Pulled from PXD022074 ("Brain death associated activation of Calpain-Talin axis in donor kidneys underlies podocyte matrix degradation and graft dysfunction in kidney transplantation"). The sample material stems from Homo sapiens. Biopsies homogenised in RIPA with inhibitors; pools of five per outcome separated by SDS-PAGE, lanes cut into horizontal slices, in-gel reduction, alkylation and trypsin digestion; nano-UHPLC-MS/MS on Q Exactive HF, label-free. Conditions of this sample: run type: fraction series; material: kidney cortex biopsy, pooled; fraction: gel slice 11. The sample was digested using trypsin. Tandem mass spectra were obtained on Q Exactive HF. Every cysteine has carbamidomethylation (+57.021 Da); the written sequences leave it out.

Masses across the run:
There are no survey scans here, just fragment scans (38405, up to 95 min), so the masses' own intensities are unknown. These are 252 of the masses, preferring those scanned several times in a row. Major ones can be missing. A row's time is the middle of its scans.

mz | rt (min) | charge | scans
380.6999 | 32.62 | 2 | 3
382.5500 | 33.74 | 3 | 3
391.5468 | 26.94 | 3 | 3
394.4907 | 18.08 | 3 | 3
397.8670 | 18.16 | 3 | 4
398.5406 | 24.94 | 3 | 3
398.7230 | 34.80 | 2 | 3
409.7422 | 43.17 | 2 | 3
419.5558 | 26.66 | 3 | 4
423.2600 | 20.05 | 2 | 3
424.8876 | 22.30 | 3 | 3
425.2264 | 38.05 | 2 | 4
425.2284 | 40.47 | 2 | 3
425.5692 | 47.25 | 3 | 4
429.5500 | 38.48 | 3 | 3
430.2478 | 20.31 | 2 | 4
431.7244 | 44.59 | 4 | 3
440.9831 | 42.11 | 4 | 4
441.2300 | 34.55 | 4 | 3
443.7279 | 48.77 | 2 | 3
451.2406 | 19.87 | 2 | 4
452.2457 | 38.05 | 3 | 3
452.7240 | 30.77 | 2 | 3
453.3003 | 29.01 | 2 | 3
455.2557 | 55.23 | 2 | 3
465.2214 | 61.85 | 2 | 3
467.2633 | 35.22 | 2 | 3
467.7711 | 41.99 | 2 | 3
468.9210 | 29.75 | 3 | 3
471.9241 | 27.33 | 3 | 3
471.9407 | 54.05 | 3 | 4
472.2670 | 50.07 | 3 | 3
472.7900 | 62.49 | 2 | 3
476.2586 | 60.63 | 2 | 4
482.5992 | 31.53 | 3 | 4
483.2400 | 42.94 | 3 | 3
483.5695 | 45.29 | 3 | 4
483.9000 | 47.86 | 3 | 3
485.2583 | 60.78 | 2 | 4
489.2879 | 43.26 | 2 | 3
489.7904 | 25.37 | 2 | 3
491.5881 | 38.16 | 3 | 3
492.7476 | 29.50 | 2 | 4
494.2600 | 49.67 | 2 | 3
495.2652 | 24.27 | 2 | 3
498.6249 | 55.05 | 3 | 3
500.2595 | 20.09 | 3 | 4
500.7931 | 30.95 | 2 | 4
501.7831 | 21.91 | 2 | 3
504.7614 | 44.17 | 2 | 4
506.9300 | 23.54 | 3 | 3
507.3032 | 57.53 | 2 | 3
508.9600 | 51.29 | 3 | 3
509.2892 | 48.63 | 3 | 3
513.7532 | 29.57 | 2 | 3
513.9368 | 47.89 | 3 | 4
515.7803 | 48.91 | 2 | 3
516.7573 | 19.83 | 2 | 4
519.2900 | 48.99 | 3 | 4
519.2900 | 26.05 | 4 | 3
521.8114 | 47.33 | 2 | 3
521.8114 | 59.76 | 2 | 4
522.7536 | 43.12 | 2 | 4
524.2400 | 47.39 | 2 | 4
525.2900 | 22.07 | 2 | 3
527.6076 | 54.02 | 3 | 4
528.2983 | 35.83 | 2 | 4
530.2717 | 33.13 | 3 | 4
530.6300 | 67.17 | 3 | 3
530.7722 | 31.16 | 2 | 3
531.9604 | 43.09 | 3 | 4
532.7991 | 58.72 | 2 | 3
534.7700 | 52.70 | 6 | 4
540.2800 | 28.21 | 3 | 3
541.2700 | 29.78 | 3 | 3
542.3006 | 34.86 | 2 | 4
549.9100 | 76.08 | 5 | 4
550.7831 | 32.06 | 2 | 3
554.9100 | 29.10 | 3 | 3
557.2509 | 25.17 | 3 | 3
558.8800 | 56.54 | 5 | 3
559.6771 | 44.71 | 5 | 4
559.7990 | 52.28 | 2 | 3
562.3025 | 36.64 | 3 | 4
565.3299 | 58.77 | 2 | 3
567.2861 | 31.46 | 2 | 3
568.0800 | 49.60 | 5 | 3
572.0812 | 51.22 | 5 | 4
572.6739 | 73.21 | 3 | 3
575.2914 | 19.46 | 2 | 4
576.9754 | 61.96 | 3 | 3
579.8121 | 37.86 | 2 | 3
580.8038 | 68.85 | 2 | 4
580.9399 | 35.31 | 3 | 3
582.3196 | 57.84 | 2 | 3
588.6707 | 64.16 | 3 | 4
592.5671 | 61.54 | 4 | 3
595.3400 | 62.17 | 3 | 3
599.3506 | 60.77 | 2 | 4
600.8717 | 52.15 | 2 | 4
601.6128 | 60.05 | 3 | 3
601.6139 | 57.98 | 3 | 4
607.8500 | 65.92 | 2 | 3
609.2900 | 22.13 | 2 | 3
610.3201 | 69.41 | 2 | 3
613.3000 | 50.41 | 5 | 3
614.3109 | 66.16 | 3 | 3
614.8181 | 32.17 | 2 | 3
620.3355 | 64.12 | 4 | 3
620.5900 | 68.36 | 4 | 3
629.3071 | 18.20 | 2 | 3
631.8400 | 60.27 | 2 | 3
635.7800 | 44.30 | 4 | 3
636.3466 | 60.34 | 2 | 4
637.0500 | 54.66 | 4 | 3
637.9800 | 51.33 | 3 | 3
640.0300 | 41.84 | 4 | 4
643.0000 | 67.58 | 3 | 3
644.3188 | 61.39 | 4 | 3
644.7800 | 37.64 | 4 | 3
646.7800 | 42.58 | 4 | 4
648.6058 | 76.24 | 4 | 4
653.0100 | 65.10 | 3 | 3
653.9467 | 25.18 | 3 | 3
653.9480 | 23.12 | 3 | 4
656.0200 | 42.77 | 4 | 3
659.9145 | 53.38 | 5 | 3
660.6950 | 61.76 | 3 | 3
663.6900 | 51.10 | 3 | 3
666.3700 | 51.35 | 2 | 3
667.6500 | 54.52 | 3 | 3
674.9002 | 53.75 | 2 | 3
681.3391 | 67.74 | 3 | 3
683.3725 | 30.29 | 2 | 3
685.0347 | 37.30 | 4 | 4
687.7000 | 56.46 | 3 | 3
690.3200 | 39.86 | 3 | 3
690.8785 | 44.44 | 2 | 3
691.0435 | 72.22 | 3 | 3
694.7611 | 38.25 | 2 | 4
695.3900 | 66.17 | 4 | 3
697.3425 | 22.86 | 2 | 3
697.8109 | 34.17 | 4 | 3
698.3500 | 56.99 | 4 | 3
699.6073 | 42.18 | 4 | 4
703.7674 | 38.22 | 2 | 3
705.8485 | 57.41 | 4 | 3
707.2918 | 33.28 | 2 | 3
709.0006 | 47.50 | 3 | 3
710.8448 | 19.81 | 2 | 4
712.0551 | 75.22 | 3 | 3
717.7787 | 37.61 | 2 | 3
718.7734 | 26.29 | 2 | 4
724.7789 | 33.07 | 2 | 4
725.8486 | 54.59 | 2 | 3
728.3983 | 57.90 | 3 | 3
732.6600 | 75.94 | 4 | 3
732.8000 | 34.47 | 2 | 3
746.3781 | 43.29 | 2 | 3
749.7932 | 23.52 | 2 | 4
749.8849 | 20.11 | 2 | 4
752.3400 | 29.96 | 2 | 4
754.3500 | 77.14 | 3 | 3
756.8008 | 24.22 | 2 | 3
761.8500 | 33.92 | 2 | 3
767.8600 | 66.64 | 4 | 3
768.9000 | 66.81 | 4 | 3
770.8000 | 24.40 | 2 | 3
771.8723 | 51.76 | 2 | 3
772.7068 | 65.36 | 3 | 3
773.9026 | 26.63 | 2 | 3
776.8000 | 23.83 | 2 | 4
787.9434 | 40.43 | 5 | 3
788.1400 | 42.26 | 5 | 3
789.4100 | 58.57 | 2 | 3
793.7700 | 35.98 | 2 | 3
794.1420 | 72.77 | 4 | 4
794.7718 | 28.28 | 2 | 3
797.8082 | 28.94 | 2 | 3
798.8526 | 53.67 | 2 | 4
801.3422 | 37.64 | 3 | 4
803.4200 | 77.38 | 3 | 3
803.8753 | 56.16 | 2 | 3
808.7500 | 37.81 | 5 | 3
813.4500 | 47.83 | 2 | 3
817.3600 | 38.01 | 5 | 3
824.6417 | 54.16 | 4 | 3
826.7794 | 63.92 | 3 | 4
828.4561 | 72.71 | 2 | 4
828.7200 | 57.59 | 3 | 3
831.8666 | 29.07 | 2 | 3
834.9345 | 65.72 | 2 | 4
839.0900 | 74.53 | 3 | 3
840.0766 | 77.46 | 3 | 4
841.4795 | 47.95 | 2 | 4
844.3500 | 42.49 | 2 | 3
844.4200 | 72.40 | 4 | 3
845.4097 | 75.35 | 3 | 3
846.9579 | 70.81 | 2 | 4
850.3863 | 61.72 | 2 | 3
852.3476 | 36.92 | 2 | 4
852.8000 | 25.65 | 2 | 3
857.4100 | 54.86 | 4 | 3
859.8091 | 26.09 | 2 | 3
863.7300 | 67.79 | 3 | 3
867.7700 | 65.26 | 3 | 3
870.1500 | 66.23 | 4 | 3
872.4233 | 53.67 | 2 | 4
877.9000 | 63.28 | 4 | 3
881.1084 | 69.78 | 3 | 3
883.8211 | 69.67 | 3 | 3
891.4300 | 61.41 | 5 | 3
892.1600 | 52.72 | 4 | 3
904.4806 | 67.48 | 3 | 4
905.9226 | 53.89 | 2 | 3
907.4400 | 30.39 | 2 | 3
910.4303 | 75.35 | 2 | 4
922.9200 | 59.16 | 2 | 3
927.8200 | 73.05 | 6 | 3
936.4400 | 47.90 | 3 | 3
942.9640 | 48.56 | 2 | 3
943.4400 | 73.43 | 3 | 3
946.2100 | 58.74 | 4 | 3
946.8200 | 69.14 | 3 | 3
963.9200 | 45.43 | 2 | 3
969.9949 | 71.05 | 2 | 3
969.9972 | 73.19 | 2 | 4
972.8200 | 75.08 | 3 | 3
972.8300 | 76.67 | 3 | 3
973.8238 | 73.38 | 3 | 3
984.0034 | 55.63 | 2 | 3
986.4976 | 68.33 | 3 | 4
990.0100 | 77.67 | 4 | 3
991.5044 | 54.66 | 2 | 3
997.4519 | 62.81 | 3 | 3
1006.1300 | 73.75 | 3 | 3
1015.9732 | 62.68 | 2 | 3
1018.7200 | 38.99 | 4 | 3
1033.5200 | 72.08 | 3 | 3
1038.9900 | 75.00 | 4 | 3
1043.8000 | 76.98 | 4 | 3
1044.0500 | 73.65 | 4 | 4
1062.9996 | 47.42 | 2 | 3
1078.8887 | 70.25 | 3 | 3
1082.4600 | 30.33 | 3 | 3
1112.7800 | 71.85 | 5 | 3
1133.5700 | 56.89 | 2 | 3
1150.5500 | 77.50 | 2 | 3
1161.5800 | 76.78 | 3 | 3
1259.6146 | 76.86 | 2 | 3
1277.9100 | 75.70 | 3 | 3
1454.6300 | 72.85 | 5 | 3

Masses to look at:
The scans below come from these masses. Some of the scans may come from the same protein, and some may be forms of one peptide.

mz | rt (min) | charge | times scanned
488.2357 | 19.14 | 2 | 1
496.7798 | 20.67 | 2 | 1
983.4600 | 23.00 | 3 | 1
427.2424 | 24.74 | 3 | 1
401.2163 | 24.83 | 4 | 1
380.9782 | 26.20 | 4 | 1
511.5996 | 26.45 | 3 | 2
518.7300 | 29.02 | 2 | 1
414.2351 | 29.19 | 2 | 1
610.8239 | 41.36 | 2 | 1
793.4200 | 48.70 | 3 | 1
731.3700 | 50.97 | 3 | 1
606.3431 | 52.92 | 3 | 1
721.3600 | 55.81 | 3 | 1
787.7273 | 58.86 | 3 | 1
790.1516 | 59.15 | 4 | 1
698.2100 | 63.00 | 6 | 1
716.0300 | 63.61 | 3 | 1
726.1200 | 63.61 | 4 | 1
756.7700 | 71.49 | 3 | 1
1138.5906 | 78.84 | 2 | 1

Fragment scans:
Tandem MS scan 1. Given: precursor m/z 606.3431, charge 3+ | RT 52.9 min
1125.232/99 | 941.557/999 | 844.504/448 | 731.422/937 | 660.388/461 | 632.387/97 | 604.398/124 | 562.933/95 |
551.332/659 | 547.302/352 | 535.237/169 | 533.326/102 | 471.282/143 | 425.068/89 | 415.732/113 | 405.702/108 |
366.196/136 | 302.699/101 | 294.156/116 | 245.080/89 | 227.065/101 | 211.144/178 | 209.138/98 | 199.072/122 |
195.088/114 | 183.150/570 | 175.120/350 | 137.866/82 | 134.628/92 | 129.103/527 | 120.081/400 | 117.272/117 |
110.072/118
Proposed peptide: EDPLKGHVPLALCVLR [90%]
Peaks accounted for:
- 110.072: H immonium
- 175.120: y1
- 183.150: internal PL-28
- 195.088: internal GH
- 211.144: internal PL
- 227.065: b2-18
- 245.080: b2
- 294.156: internal GHV
- 471.282: y8^2
- 547.302: y4
- 632.387: internal PLKGHV
- 660.388: y5
- 731.422: y6
- 844.504: y7
- 941.557: y8

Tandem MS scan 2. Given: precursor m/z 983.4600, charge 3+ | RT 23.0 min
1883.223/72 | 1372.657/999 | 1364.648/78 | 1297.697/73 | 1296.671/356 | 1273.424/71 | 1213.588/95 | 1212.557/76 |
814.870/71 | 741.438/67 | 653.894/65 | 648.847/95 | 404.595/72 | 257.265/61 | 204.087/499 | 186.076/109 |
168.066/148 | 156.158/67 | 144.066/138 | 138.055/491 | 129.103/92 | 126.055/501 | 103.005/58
Proposed peptide: unassigned

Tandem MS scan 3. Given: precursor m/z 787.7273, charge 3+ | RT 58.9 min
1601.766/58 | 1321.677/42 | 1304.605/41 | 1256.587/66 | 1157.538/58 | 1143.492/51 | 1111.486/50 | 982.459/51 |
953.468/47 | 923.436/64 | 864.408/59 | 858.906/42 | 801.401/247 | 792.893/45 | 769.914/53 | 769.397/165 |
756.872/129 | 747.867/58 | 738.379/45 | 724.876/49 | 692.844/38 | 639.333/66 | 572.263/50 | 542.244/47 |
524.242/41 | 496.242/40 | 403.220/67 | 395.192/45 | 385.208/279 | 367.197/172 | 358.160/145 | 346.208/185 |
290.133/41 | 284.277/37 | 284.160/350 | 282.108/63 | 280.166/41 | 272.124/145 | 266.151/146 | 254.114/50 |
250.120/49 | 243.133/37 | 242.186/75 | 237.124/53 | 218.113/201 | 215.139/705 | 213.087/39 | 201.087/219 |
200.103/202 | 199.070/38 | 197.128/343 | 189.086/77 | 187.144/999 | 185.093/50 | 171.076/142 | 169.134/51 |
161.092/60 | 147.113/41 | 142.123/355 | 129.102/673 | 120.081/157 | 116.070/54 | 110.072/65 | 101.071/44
Proposed peptide: ITSTIEDPSIFGHVEEM[+15.9949]LKQA [90%]
Peaks accounted for:
- 101.071: Q immonium
- 110.072: H immonium
- 120.081: F immonium
- 161.092: internal TS-28
- 171.076: internal TS-18
- 185.093: internal PS
- 187.144: a2
- 189.086: internal TS
- 197.128: b2-18
- 200.103: y2-18
- 201.087: y2-17
- 213.087: internal DP
- 215.139: b2
- 218.113: y2
- 242.186: internal LK
- 243.133: internal IE
- 272.124: internal TST-18
- 284.160: b3-18
- 290.133: internal TST
- 346.208: y3
- 358.160: internal IED
- 385.208: b4-18
- 403.220: b4
- 769.397: y14-64^2
- 792.893: y14-17^2
- 801.401: y14^2
- 858.906: y15^2
- 864.408: y7
- 923.436: y16^2
- 1304.605: y11

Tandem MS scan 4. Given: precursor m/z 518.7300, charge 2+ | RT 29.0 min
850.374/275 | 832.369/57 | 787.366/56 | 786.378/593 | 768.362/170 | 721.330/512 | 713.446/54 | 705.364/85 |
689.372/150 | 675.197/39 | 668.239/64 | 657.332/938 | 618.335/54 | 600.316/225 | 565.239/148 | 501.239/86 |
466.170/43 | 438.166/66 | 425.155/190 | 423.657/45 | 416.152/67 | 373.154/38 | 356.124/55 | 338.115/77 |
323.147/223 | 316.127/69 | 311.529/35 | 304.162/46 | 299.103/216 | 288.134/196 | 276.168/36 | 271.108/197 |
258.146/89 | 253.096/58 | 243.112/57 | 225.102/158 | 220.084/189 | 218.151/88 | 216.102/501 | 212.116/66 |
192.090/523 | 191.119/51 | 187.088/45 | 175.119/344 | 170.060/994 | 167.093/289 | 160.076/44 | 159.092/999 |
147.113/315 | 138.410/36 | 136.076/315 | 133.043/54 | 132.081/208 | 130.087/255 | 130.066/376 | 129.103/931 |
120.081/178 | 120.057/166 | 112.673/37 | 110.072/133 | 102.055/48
Proposed peptide: WEGVNM[+15.9949]ER [99%]
Peaks accounted for:
- 102.055: E immonium
- 159.092: W immonium
- 175.119: y1
- 288.134: a2
- 304.162: y2
- 316.127: b2
- 373.154: b3
- 501.239: y4-64
- 565.239: y4
- 657.332: y6-64
- 721.330: y6
- 786.378: y7-64
- 832.369: y7-18
- 850.374: y7

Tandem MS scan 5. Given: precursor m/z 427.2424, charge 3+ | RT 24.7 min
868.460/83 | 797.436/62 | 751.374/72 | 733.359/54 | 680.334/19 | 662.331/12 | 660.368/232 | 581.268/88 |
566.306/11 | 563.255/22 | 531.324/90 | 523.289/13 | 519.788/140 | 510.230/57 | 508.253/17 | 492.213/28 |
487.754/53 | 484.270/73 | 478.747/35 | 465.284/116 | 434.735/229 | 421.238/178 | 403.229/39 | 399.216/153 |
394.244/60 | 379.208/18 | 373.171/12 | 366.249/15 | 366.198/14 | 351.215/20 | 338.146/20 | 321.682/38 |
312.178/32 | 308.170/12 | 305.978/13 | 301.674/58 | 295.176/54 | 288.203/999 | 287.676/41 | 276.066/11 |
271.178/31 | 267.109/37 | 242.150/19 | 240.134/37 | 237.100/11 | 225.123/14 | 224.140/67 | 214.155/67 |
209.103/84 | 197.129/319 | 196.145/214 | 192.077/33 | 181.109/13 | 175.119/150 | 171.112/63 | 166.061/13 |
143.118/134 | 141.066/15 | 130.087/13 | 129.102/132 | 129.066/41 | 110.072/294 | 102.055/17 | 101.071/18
Proposed peptide: QLAVAHEKDIR [99%]
Peaks accounted for:
- 101.071: a1
- 102.055: E immonium
- 110.072: H immonium
- 143.118: internal AV-28
- 171.112: internal AV
- 175.119: y1
- 181.109: internal AH-28
- 209.103: internal AH
- 214.155: a2
- 224.140: b2-18
- 225.123: b2-17
- 242.150: b2
- 267.109: internal HE
- 271.178: y2-17
- 288.203: y2
- 295.176: b3-18
- 301.674: b6-18^2
- 308.170: internal VAH
- 321.682: y5-18^2
- 338.146: internal AHE
- 366.198: b7-18^2
- 373.171: internal EKD
- 379.208: internal AVAH
- 394.244: b4-18
- 399.216: y6^2
- 403.229: y3
- 421.238: precursor-18^3
- 434.735: y7^2
- 465.284: b5-18
- 484.270: y8^2
- 487.754: b9-18^2
- 510.230: internal HEKD
- 519.788: y9^2
- 531.324: y4
- 660.368: y5
- 868.460: y7

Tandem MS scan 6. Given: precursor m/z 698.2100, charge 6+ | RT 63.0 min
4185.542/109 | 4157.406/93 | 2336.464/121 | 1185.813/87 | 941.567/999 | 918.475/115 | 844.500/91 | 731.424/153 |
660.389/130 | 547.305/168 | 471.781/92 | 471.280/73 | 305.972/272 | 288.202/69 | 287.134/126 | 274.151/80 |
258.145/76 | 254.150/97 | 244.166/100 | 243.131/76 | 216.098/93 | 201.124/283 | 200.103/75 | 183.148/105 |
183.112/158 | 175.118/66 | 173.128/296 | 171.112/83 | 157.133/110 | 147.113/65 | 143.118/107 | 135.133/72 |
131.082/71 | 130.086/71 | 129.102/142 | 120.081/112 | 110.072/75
Proposed peptide: ISAGAIEESILSHGTVADCAVVGKEDPLKGHVPLALCVLR via the M+2 peak [60%]
Peaks accounted for:
- 110.072: H immonium
- 143.118: internal VA-28
- 171.112: internal VA
- 173.128: a2
- 175.118: y1
- 183.112: b2-18
- 200.103: internal AGA
- 201.124: b2
- 216.098: internal SAG
- 244.166: a3
- 254.150: b3-18
- 258.145: internal KE
- 274.151: y4^2
- 287.134: internal SAGA
- 288.202: y2
- 471.280: y8^2
- 471.781: y8^2 iso1
- 547.305: y4
- 660.389: y5
- 731.424: y6
- 844.500: y7
- 941.567: y8

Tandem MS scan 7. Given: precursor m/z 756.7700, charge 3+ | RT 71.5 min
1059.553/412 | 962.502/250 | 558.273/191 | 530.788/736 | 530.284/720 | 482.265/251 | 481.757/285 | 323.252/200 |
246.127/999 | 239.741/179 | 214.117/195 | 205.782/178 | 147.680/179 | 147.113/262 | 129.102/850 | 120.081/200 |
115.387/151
Proposed peptide: CLGNIVVKLPLPPGAFSGLWK via the M+2 peak [60%]
Peaks accounted for:
- 120.081: F immonium
- 129.102: y1-18
- 147.113: y1
- 246.127: a2
- 481.757: y9^2
- 530.284: y10^2
- 530.788: y10^2 iso1
- 558.273: b5
- 962.502: y9
- 1059.553: y10

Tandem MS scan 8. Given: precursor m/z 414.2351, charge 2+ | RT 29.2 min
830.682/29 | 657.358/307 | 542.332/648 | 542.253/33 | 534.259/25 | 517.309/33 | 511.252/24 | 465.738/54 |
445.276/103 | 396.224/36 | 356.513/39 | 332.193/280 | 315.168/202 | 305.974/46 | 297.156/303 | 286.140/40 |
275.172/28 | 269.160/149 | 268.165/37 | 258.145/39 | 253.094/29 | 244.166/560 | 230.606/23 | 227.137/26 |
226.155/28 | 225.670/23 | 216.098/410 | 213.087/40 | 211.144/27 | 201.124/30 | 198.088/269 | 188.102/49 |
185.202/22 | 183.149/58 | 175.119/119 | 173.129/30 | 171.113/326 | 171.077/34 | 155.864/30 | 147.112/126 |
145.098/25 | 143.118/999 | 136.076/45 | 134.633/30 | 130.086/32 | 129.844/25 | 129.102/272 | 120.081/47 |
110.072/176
Proposed peptide: AVDPLGQK [99%]
Peaks accounted for:
- 129.102: y1-18
- 130.086: y1-17
- 143.118: a2
- 147.112: y1
- 171.113: b2
- 183.149: internal PL-28
- 211.144: internal PL
- 213.087: internal DP
- 258.145: a3
- 268.165: internal PLG
- 275.172: y2
- 286.140: b3
- 315.168: y3-17
- 332.193: y3
- 396.224: internal PLGQ
- 445.276: y4
- 542.332: y5
- 657.358: y6

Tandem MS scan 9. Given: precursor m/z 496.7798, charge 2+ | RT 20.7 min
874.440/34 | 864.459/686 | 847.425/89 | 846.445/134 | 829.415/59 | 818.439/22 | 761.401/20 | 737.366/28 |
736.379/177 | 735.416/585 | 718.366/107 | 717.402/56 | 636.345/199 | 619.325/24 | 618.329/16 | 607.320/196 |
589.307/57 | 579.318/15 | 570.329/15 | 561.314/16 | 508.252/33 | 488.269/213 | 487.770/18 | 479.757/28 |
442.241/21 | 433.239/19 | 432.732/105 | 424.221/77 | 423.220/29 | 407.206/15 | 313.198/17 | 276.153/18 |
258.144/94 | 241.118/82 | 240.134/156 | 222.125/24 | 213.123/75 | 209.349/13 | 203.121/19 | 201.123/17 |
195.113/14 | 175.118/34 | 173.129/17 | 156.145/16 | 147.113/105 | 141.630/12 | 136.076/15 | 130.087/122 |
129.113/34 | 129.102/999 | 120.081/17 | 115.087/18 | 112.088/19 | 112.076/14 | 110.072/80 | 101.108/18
Proposed peptide: KEVGRFEK [99%]
Peaks accounted for:
- 101.108: a1
- 112.088: R-17 immonium
- 120.081: F immonium
- 129.102: y1-18
- 129.113: R immonium
- 130.087: y1-17
- 147.113: y1
- 240.134: b2-18
- 241.118: b2-17
- 258.144: b2
- 276.153: y2
- 313.198: internal VGR
- 423.220: y3
- 424.221: y7-17^2
- 432.732: y7^2
- 442.241: internal EVGR
- 487.770: precursor-18^2
- 488.269: precursor-17^2
- 561.314: y4-18
- 570.329: b5
- 579.318: y4
- 618.329: y5-18
- 619.325: y5-17
- 636.345: y5
- 717.402: b6
- 735.416: y6
- 829.415: b7-17
- 846.445: b7
- 847.425: y7-17
- 864.459: y7

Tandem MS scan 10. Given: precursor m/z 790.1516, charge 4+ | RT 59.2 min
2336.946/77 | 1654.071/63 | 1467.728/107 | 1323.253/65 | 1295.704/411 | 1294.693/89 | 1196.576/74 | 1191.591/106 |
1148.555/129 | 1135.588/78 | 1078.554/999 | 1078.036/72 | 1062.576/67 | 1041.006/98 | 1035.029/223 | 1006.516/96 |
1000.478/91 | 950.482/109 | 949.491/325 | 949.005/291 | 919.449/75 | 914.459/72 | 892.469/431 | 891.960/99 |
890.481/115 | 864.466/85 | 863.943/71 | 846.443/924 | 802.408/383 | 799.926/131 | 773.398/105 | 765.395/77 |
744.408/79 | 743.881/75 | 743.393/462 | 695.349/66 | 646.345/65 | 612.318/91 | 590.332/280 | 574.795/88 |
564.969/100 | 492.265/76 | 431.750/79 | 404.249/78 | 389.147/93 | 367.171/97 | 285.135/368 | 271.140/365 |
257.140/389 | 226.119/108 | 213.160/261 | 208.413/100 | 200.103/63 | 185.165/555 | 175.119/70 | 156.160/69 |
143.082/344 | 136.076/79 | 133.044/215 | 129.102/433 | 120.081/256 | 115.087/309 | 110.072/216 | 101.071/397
Proposed peptide: AAQIGAHTLSGACLDPGAFKELFPDWKEK [90%]
Peaks accounted for:
- 101.071: Q immonium
- 110.072: H immonium
- 115.087: a2
- 120.081: F immonium
- 129.102: y1-18
- 133.044: C(cam) immonium
- 143.082: b2
- 226.119: internal PGA
- 271.140: b3
- 367.171: internal GAHT
- 389.147: internal CLD
- 404.249: y3
- 590.332: y4
- 802.408: y6
- 846.443: y14^2
- 949.491: y7
- 1062.576: y8
- 1078.554: b12
- 1191.591: y9

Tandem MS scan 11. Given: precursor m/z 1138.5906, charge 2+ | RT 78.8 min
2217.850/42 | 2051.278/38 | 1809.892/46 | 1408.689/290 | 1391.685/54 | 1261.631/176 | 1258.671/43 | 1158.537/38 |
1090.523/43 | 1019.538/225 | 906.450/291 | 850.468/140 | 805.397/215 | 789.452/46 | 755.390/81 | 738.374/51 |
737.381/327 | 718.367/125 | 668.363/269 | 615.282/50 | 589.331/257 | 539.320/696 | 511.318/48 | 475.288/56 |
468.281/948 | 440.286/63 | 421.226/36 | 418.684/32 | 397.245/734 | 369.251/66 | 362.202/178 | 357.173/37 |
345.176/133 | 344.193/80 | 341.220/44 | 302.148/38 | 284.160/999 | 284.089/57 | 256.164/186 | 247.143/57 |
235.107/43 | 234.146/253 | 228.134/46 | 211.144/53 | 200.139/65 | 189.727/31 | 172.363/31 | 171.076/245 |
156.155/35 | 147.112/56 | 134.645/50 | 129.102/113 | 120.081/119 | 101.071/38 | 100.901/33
Proposed peptide: [+26.0157]-SGILAAESIFNQLTSENLQSK [90%]
Peaks accounted for:
- 101.071: Q immonium
- 120.081: F immonium
- 129.102: y1-18
- 147.112: y1
- 171.076: b2
- 200.139: internal NL-28
- 228.134: internal NL
- 234.146: y2
- 256.164: a3
- 284.160: b3
- 344.193: y3-18
- 345.176: y3-17
- 362.202: y3
- 369.251: a4
- 397.245: b4
- 440.286: a5
- 468.281: b5
- 475.288: y4
- 539.320: b6
- 589.331: y5
- 668.363: b7
- 718.367: y6
- 737.381: b8-18
- 755.390: b8
- 805.397: y7
- 850.468: b9-18
- 906.450: y8
- 1019.538: y9
- 1261.631: y11
- 1391.685: y12-17
- 1408.689: y12

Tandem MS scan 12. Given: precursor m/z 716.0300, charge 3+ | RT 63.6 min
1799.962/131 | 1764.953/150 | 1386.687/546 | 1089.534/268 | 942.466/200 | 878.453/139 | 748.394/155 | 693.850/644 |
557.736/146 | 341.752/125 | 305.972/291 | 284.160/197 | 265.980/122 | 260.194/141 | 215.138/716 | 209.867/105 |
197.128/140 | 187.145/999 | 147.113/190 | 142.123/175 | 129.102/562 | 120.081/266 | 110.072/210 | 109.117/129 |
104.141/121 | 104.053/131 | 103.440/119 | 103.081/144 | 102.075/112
Against scan 3, this peptide measures about 215.09 Da lighter. The peaks in common include scan 3's b2. Moved by the same mass, divided by the ion's charge: scan 3's y11 to 1089.534 (y9 here), y14^2 to 693.850 (y12^2 here).
Proposed peptide: ITSTIEDPSIFGHVEEMLK [90%]
Peaks accounted for:
- 104.053: M immonium
- 110.072: H immonium
- 120.081: F immonium
- 129.102: y1-18
- 147.113: y1
- 187.145: a2
- 197.128: b2-18
- 215.138: b2
- 260.194: y2
- 284.160: b3-18
- 693.850: y12^2
- 748.394: y6
- 942.466: y8
- 1089.534: y9
- 1386.687: y12

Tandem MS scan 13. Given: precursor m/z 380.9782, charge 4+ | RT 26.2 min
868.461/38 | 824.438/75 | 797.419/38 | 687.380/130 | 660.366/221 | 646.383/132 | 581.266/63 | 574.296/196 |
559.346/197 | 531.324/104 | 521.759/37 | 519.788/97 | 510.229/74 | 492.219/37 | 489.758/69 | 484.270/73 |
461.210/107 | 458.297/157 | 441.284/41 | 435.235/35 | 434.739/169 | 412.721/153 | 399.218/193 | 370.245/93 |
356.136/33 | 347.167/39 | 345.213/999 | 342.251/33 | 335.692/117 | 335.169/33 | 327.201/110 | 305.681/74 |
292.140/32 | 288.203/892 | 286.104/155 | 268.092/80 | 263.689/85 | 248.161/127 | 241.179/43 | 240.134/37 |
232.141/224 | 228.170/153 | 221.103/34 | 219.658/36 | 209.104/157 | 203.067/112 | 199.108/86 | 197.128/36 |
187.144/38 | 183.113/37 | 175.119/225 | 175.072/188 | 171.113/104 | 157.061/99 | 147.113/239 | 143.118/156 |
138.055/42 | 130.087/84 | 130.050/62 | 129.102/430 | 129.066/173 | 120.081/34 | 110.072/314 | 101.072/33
Against scan 5, the neutral mass is about 241.18 Da heavier. The peaks in common include scan 5's y2, y4, y5, y6^2, y7, y7^2, y8^2 and y9^2.
Proposed peptide: LKQLAVAHEKDIR [99%]
Peaks accounted for:
- 101.072: Q immonium
- 110.072: H immonium
- 175.119: y1
- 288.203: y2
- 342.251: a3
- 370.245: b3
- 399.218: y6^2
- 434.739: y7^2
- 441.284: internal KQLA
- 484.270: y8^2
- 510.229: internal HEKD
- 519.788: y9^2
- 531.324: y4
- 660.366: y5
- 797.419: y6
- 868.461: y7

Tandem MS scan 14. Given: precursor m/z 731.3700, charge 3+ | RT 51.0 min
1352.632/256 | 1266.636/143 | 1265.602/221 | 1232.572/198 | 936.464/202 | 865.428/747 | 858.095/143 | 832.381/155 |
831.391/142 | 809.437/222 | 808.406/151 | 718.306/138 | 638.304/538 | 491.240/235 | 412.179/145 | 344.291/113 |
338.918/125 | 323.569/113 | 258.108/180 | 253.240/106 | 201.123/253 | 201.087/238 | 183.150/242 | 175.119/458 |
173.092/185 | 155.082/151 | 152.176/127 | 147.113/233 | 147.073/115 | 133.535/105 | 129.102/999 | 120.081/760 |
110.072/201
Proposed peptide: AEGATAPIKSPTMAGGLFAMNR via the M+1 peak [90%]
Peaks accounted for:
- 120.081: F immonium
- 173.092: a2
- 175.119: y1
- 201.087: b2
- 258.108: b3
- 412.179: b5-18
- 491.240: y4
- 638.304: y5
- 808.406: y7
- 865.428: y8
- 936.464: y9
- 1265.602: y12
- 1352.632: y13

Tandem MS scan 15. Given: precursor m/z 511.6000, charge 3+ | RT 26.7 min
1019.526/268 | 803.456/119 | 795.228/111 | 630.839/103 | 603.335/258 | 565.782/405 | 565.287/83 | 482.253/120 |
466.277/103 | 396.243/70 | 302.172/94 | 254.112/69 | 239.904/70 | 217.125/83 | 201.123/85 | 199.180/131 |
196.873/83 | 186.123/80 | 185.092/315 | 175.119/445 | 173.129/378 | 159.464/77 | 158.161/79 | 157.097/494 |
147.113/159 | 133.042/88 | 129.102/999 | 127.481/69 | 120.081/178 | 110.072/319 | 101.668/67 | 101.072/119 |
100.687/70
Proposed peptide: SPSLQSETVHYKR via the M+1 peak [99%]
Peaks accounted for:
- 101.072: Q immonium
- 110.072: H immonium
- 157.097: a2
- 173.129: internal SL-28
- 175.119: y1
- 185.092: b2
- 201.123: internal SL
- 254.112: b3-18
- 302.172: y4^2
- 466.277: y3
- 482.253: y12^3
- 565.287: y9-18^2
- 565.782: y9-17^2
- 603.335: y4
- 630.839: y10^2
- 803.456: y6
- 1019.526: y8

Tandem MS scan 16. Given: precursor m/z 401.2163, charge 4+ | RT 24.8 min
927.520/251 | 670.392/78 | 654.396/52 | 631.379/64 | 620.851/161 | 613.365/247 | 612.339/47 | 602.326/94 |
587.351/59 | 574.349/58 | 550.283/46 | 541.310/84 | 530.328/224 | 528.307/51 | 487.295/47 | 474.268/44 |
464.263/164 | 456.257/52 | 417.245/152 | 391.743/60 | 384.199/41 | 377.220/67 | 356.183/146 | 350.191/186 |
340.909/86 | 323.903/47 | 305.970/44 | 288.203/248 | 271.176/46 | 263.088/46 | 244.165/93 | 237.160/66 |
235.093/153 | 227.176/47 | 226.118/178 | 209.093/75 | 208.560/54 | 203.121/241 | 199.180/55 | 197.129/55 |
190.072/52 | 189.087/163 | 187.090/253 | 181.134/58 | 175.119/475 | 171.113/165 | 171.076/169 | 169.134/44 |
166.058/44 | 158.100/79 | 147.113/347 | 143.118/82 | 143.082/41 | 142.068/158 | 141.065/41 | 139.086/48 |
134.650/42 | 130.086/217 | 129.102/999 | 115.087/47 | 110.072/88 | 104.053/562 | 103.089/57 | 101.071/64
Proposed peptide: MMVANKPDKIQQAK [99%]
Peaks accounted for:
- 101.071: Q immonium
- 104.053: M immonium
- 129.102: y1-18
- 130.086: y1-17
- 147.113: y1
- 235.093: a2
- 263.088: b2
- 456.257: y4-18
- 464.263: y8^2
- 474.268: y4
- 528.307: y9^2
- 587.351: y5
- 612.339: y11-17^2
- 620.851: y11^2
- 670.392: y12^2
- 927.520: y8

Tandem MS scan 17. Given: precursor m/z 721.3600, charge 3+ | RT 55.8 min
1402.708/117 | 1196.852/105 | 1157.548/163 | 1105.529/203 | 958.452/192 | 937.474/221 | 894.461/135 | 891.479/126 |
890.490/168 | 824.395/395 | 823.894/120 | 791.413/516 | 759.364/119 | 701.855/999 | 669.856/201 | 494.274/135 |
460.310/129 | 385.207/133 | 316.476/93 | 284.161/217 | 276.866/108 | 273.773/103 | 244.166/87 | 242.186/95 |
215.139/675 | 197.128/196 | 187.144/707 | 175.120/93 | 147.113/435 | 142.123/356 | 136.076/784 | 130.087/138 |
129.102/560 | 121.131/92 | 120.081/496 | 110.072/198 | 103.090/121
Relative to scan 12, this peptide measures about 15.99 Da heavier. Shared peaks include that scan's b2 and y1. Moved by the same mass, divided by the ion's charge: that scan's y8 to 958.452, y9 to 1105.529, y12 to 1402.708, y12^2 to 701.855.
Proposed peptide: ITSTIEDPSIFGHVEEM[+15.9949]LK [90%]
Peaks accounted for:
- 110.072: H immonium
- 120.081: F immonium
- 129.102: y1-18
- 130.087: y1-17
- 147.113: y1
- 187.144: a2
- 197.128: b2-18
- 215.139: b2
- 242.186: y2-18
- 284.161: b3-18
- 385.207: b4-18
- 669.856: y12-64^2
- 701.855: y12^2
- 759.364: y13^2
- 823.894: y14^2
- 894.461: y8-64
- 958.452: y8
- 1105.529: y9
- 1402.708: y12

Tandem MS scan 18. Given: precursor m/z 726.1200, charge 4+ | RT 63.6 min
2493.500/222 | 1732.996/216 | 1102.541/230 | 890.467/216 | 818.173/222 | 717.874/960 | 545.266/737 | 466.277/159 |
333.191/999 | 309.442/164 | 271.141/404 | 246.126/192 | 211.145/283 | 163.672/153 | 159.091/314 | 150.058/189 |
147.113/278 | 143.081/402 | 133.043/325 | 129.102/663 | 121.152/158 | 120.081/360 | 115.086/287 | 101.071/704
Proposed peptide: AAQIGAHTLSGACLDPGAFKELFPDWK via the M+1 peak [60%]
Peaks accounted for:
- 101.071: Q immonium
- 115.086: a2
- 120.081: F immonium
- 129.102: y1-18
- 133.043: C(cam) immonium
- 143.081: b2
- 147.113: y1
- 159.091: W immonium
- 271.141: b3
- 333.191: y2
- 545.266: y4
- 717.874: y12^2

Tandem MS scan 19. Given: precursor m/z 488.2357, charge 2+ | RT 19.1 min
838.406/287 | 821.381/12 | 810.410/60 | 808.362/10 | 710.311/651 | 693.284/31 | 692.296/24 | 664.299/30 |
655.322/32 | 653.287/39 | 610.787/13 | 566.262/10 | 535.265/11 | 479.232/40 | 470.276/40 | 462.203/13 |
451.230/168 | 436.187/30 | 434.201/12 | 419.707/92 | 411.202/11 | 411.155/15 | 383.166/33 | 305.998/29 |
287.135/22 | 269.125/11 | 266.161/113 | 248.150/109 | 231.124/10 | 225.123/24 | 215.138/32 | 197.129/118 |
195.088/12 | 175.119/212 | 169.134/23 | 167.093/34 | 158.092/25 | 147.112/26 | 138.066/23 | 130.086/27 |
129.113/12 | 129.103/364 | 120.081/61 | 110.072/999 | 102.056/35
Proposed peptide: HKGSDFER [99%]
Peaks accounted for:
- 102.056: E immonium
- 110.072: H immonium
- 120.081: F immonium
- 129.113: R immonium
- 158.092: y1-17
- 175.119: y1
- 248.150: b2-18
- 266.161: b2
- 287.135: y2-17
- 419.707: y7^2
- 434.201: y3-17
- 451.230: y3
- 479.232: precursor-18^2
- 566.262: y4
- 653.287: y5
- 692.296: y6-18
- 693.284: y6-17
- 710.311: y6
- 821.381: y7-17
- 838.406: y7

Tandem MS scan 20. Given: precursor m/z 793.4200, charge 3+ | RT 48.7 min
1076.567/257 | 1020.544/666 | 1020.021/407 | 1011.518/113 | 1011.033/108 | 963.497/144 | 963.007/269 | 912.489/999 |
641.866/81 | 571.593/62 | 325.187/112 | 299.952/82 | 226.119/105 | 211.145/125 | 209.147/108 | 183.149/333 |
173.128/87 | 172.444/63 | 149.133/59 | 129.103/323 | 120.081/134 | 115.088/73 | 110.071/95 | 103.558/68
Proposed peptide: GAPLNTPVTEDRFGILTEKYR via the M+1 peak [90%]
Peaks accounted for:
- 120.081: F immonium
- 183.149: internal PL-28
- 211.145: internal PL
- 226.119: b3
- 325.187: internal PLN
- 641.866: y10^2
- 912.489: y15^2
- 963.007: y16^2
- 963.497: b10-17
- 1011.033: y17-18^2
- 1011.518: b19-18^2
- 1020.021: y17^2
- 1020.544: b19^2
- 1076.567: y18^2

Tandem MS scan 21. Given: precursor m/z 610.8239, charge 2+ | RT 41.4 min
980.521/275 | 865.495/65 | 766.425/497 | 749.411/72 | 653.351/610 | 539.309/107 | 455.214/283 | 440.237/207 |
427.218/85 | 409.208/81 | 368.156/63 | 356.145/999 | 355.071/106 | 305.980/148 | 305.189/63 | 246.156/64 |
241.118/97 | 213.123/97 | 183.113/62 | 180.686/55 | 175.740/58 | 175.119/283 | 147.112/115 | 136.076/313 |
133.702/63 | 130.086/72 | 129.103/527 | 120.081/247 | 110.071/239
Proposed peptide: [+26.0157]-VDDVINVAGHR [90%]
Peaks accounted for:
- 110.071: H immonium
- 175.119: y1
- 213.123: a2
- 241.118: b2
- 356.145: b3
- 427.218: a4
- 440.237: y4
- 455.214: b4
- 539.309: y5
- 653.351: y6
- 749.411: y7-17
- 766.425: y7
- 865.495: y8
- 980.521: y9

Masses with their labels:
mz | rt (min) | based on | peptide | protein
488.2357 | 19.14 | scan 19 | HKGSDFER | ETFDH
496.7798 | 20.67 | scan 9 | KEVGRFEK | SNX2
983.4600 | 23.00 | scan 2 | unassigned | -
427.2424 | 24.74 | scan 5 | QLAVAHEKDIR | ETFDH
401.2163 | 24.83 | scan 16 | MMVANKPDKIQQAK | SNX2
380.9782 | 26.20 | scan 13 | LKQLAVAHEKDIR | ETFDH
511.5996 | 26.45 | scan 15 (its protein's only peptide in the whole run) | SPSLQSETVHYKR via the M+1 peak | MGRN1 (rests on one peptide)
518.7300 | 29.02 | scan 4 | WEGVNM[+15.9949]ER | ETFDH
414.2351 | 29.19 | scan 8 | AVDPLGQK | GALNT11
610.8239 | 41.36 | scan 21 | [+26.0157]-VDDVINVAGHR | ACSS3
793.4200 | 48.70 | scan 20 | GAPLNTPVTEDRFGILTEKYR via the M+1 peak | ETFDH
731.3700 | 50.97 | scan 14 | AEGATAPIKSPTMAGGLFAMNR via the M+1 peak | GALNT11
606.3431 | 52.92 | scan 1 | EDPLKGHVPLALCVLR | ACSS3
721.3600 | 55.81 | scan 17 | ITSTIEDPSIFGHVEEM[+15.9949]LK | ACSS3
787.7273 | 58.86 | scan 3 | ITSTIEDPSIFGHVEEM[+15.9949]LKQA | ACSS3
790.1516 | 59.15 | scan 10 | AAQIGAHTLSGACLDPGAFKELFPDWKEK | ETFDH
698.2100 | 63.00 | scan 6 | ISAGAIEESILSHGTVADCAVVGKEDPLKGHVPLALCVLR via the M+2 peak (uncertain) | ACSS3, if the peptide is right
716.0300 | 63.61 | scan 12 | ITSTIEDPSIFGHVEEMLK | ACSS3
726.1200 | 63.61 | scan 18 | AAQIGAHTLSGACLDPGAFKELFPDWK via the M+1 peak (uncertain) | ETFDH, if the peptide is right
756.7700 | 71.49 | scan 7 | CLGNIVVKLPLPPGAFSGLWK via the M+2 peak (uncertain) | ACSS3, if the peptide is right
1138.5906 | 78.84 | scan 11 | [+26.0157]-SGILAAESIFNQLTSENLQSK | ETFDH

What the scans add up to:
- Scans 1, 3, 12, 17 and 21: 4 peptides of Acyl-CoA synthetase short-chain family member 3, mitochondrial (ACSS3, Q9H6R3). These scans cover residues 555-565, 590-605 and 666-686 of its 686 residues. Scans 6 and 7 may belong here too.
- Scans 4, 5, 10, 11, 13, 19 and 20: 7 peptides of Electron transfer flavoprotein-ubiquinone oxidoreductase, mitochondrial (ETFDH, Q16134). These scans cover residues 57-64, 87-99, 106-155, 406-426 and 488-495 of its 617 residues. Scan 18 may belong here too.
- Scans 8 and 14: 2 peptides of Polypeptide N-acetylgalactosaminyltransferase 11 (GALNT11, Q8NCW6). These scans cover residues 313-334 and 581-588 of its 608 residues.
- Scans 9 and 16: 2 peptides of Sorting nexin-2 (SNX2, O60749). These scans cover residues 434-447 and 473-480 of its 519 residues.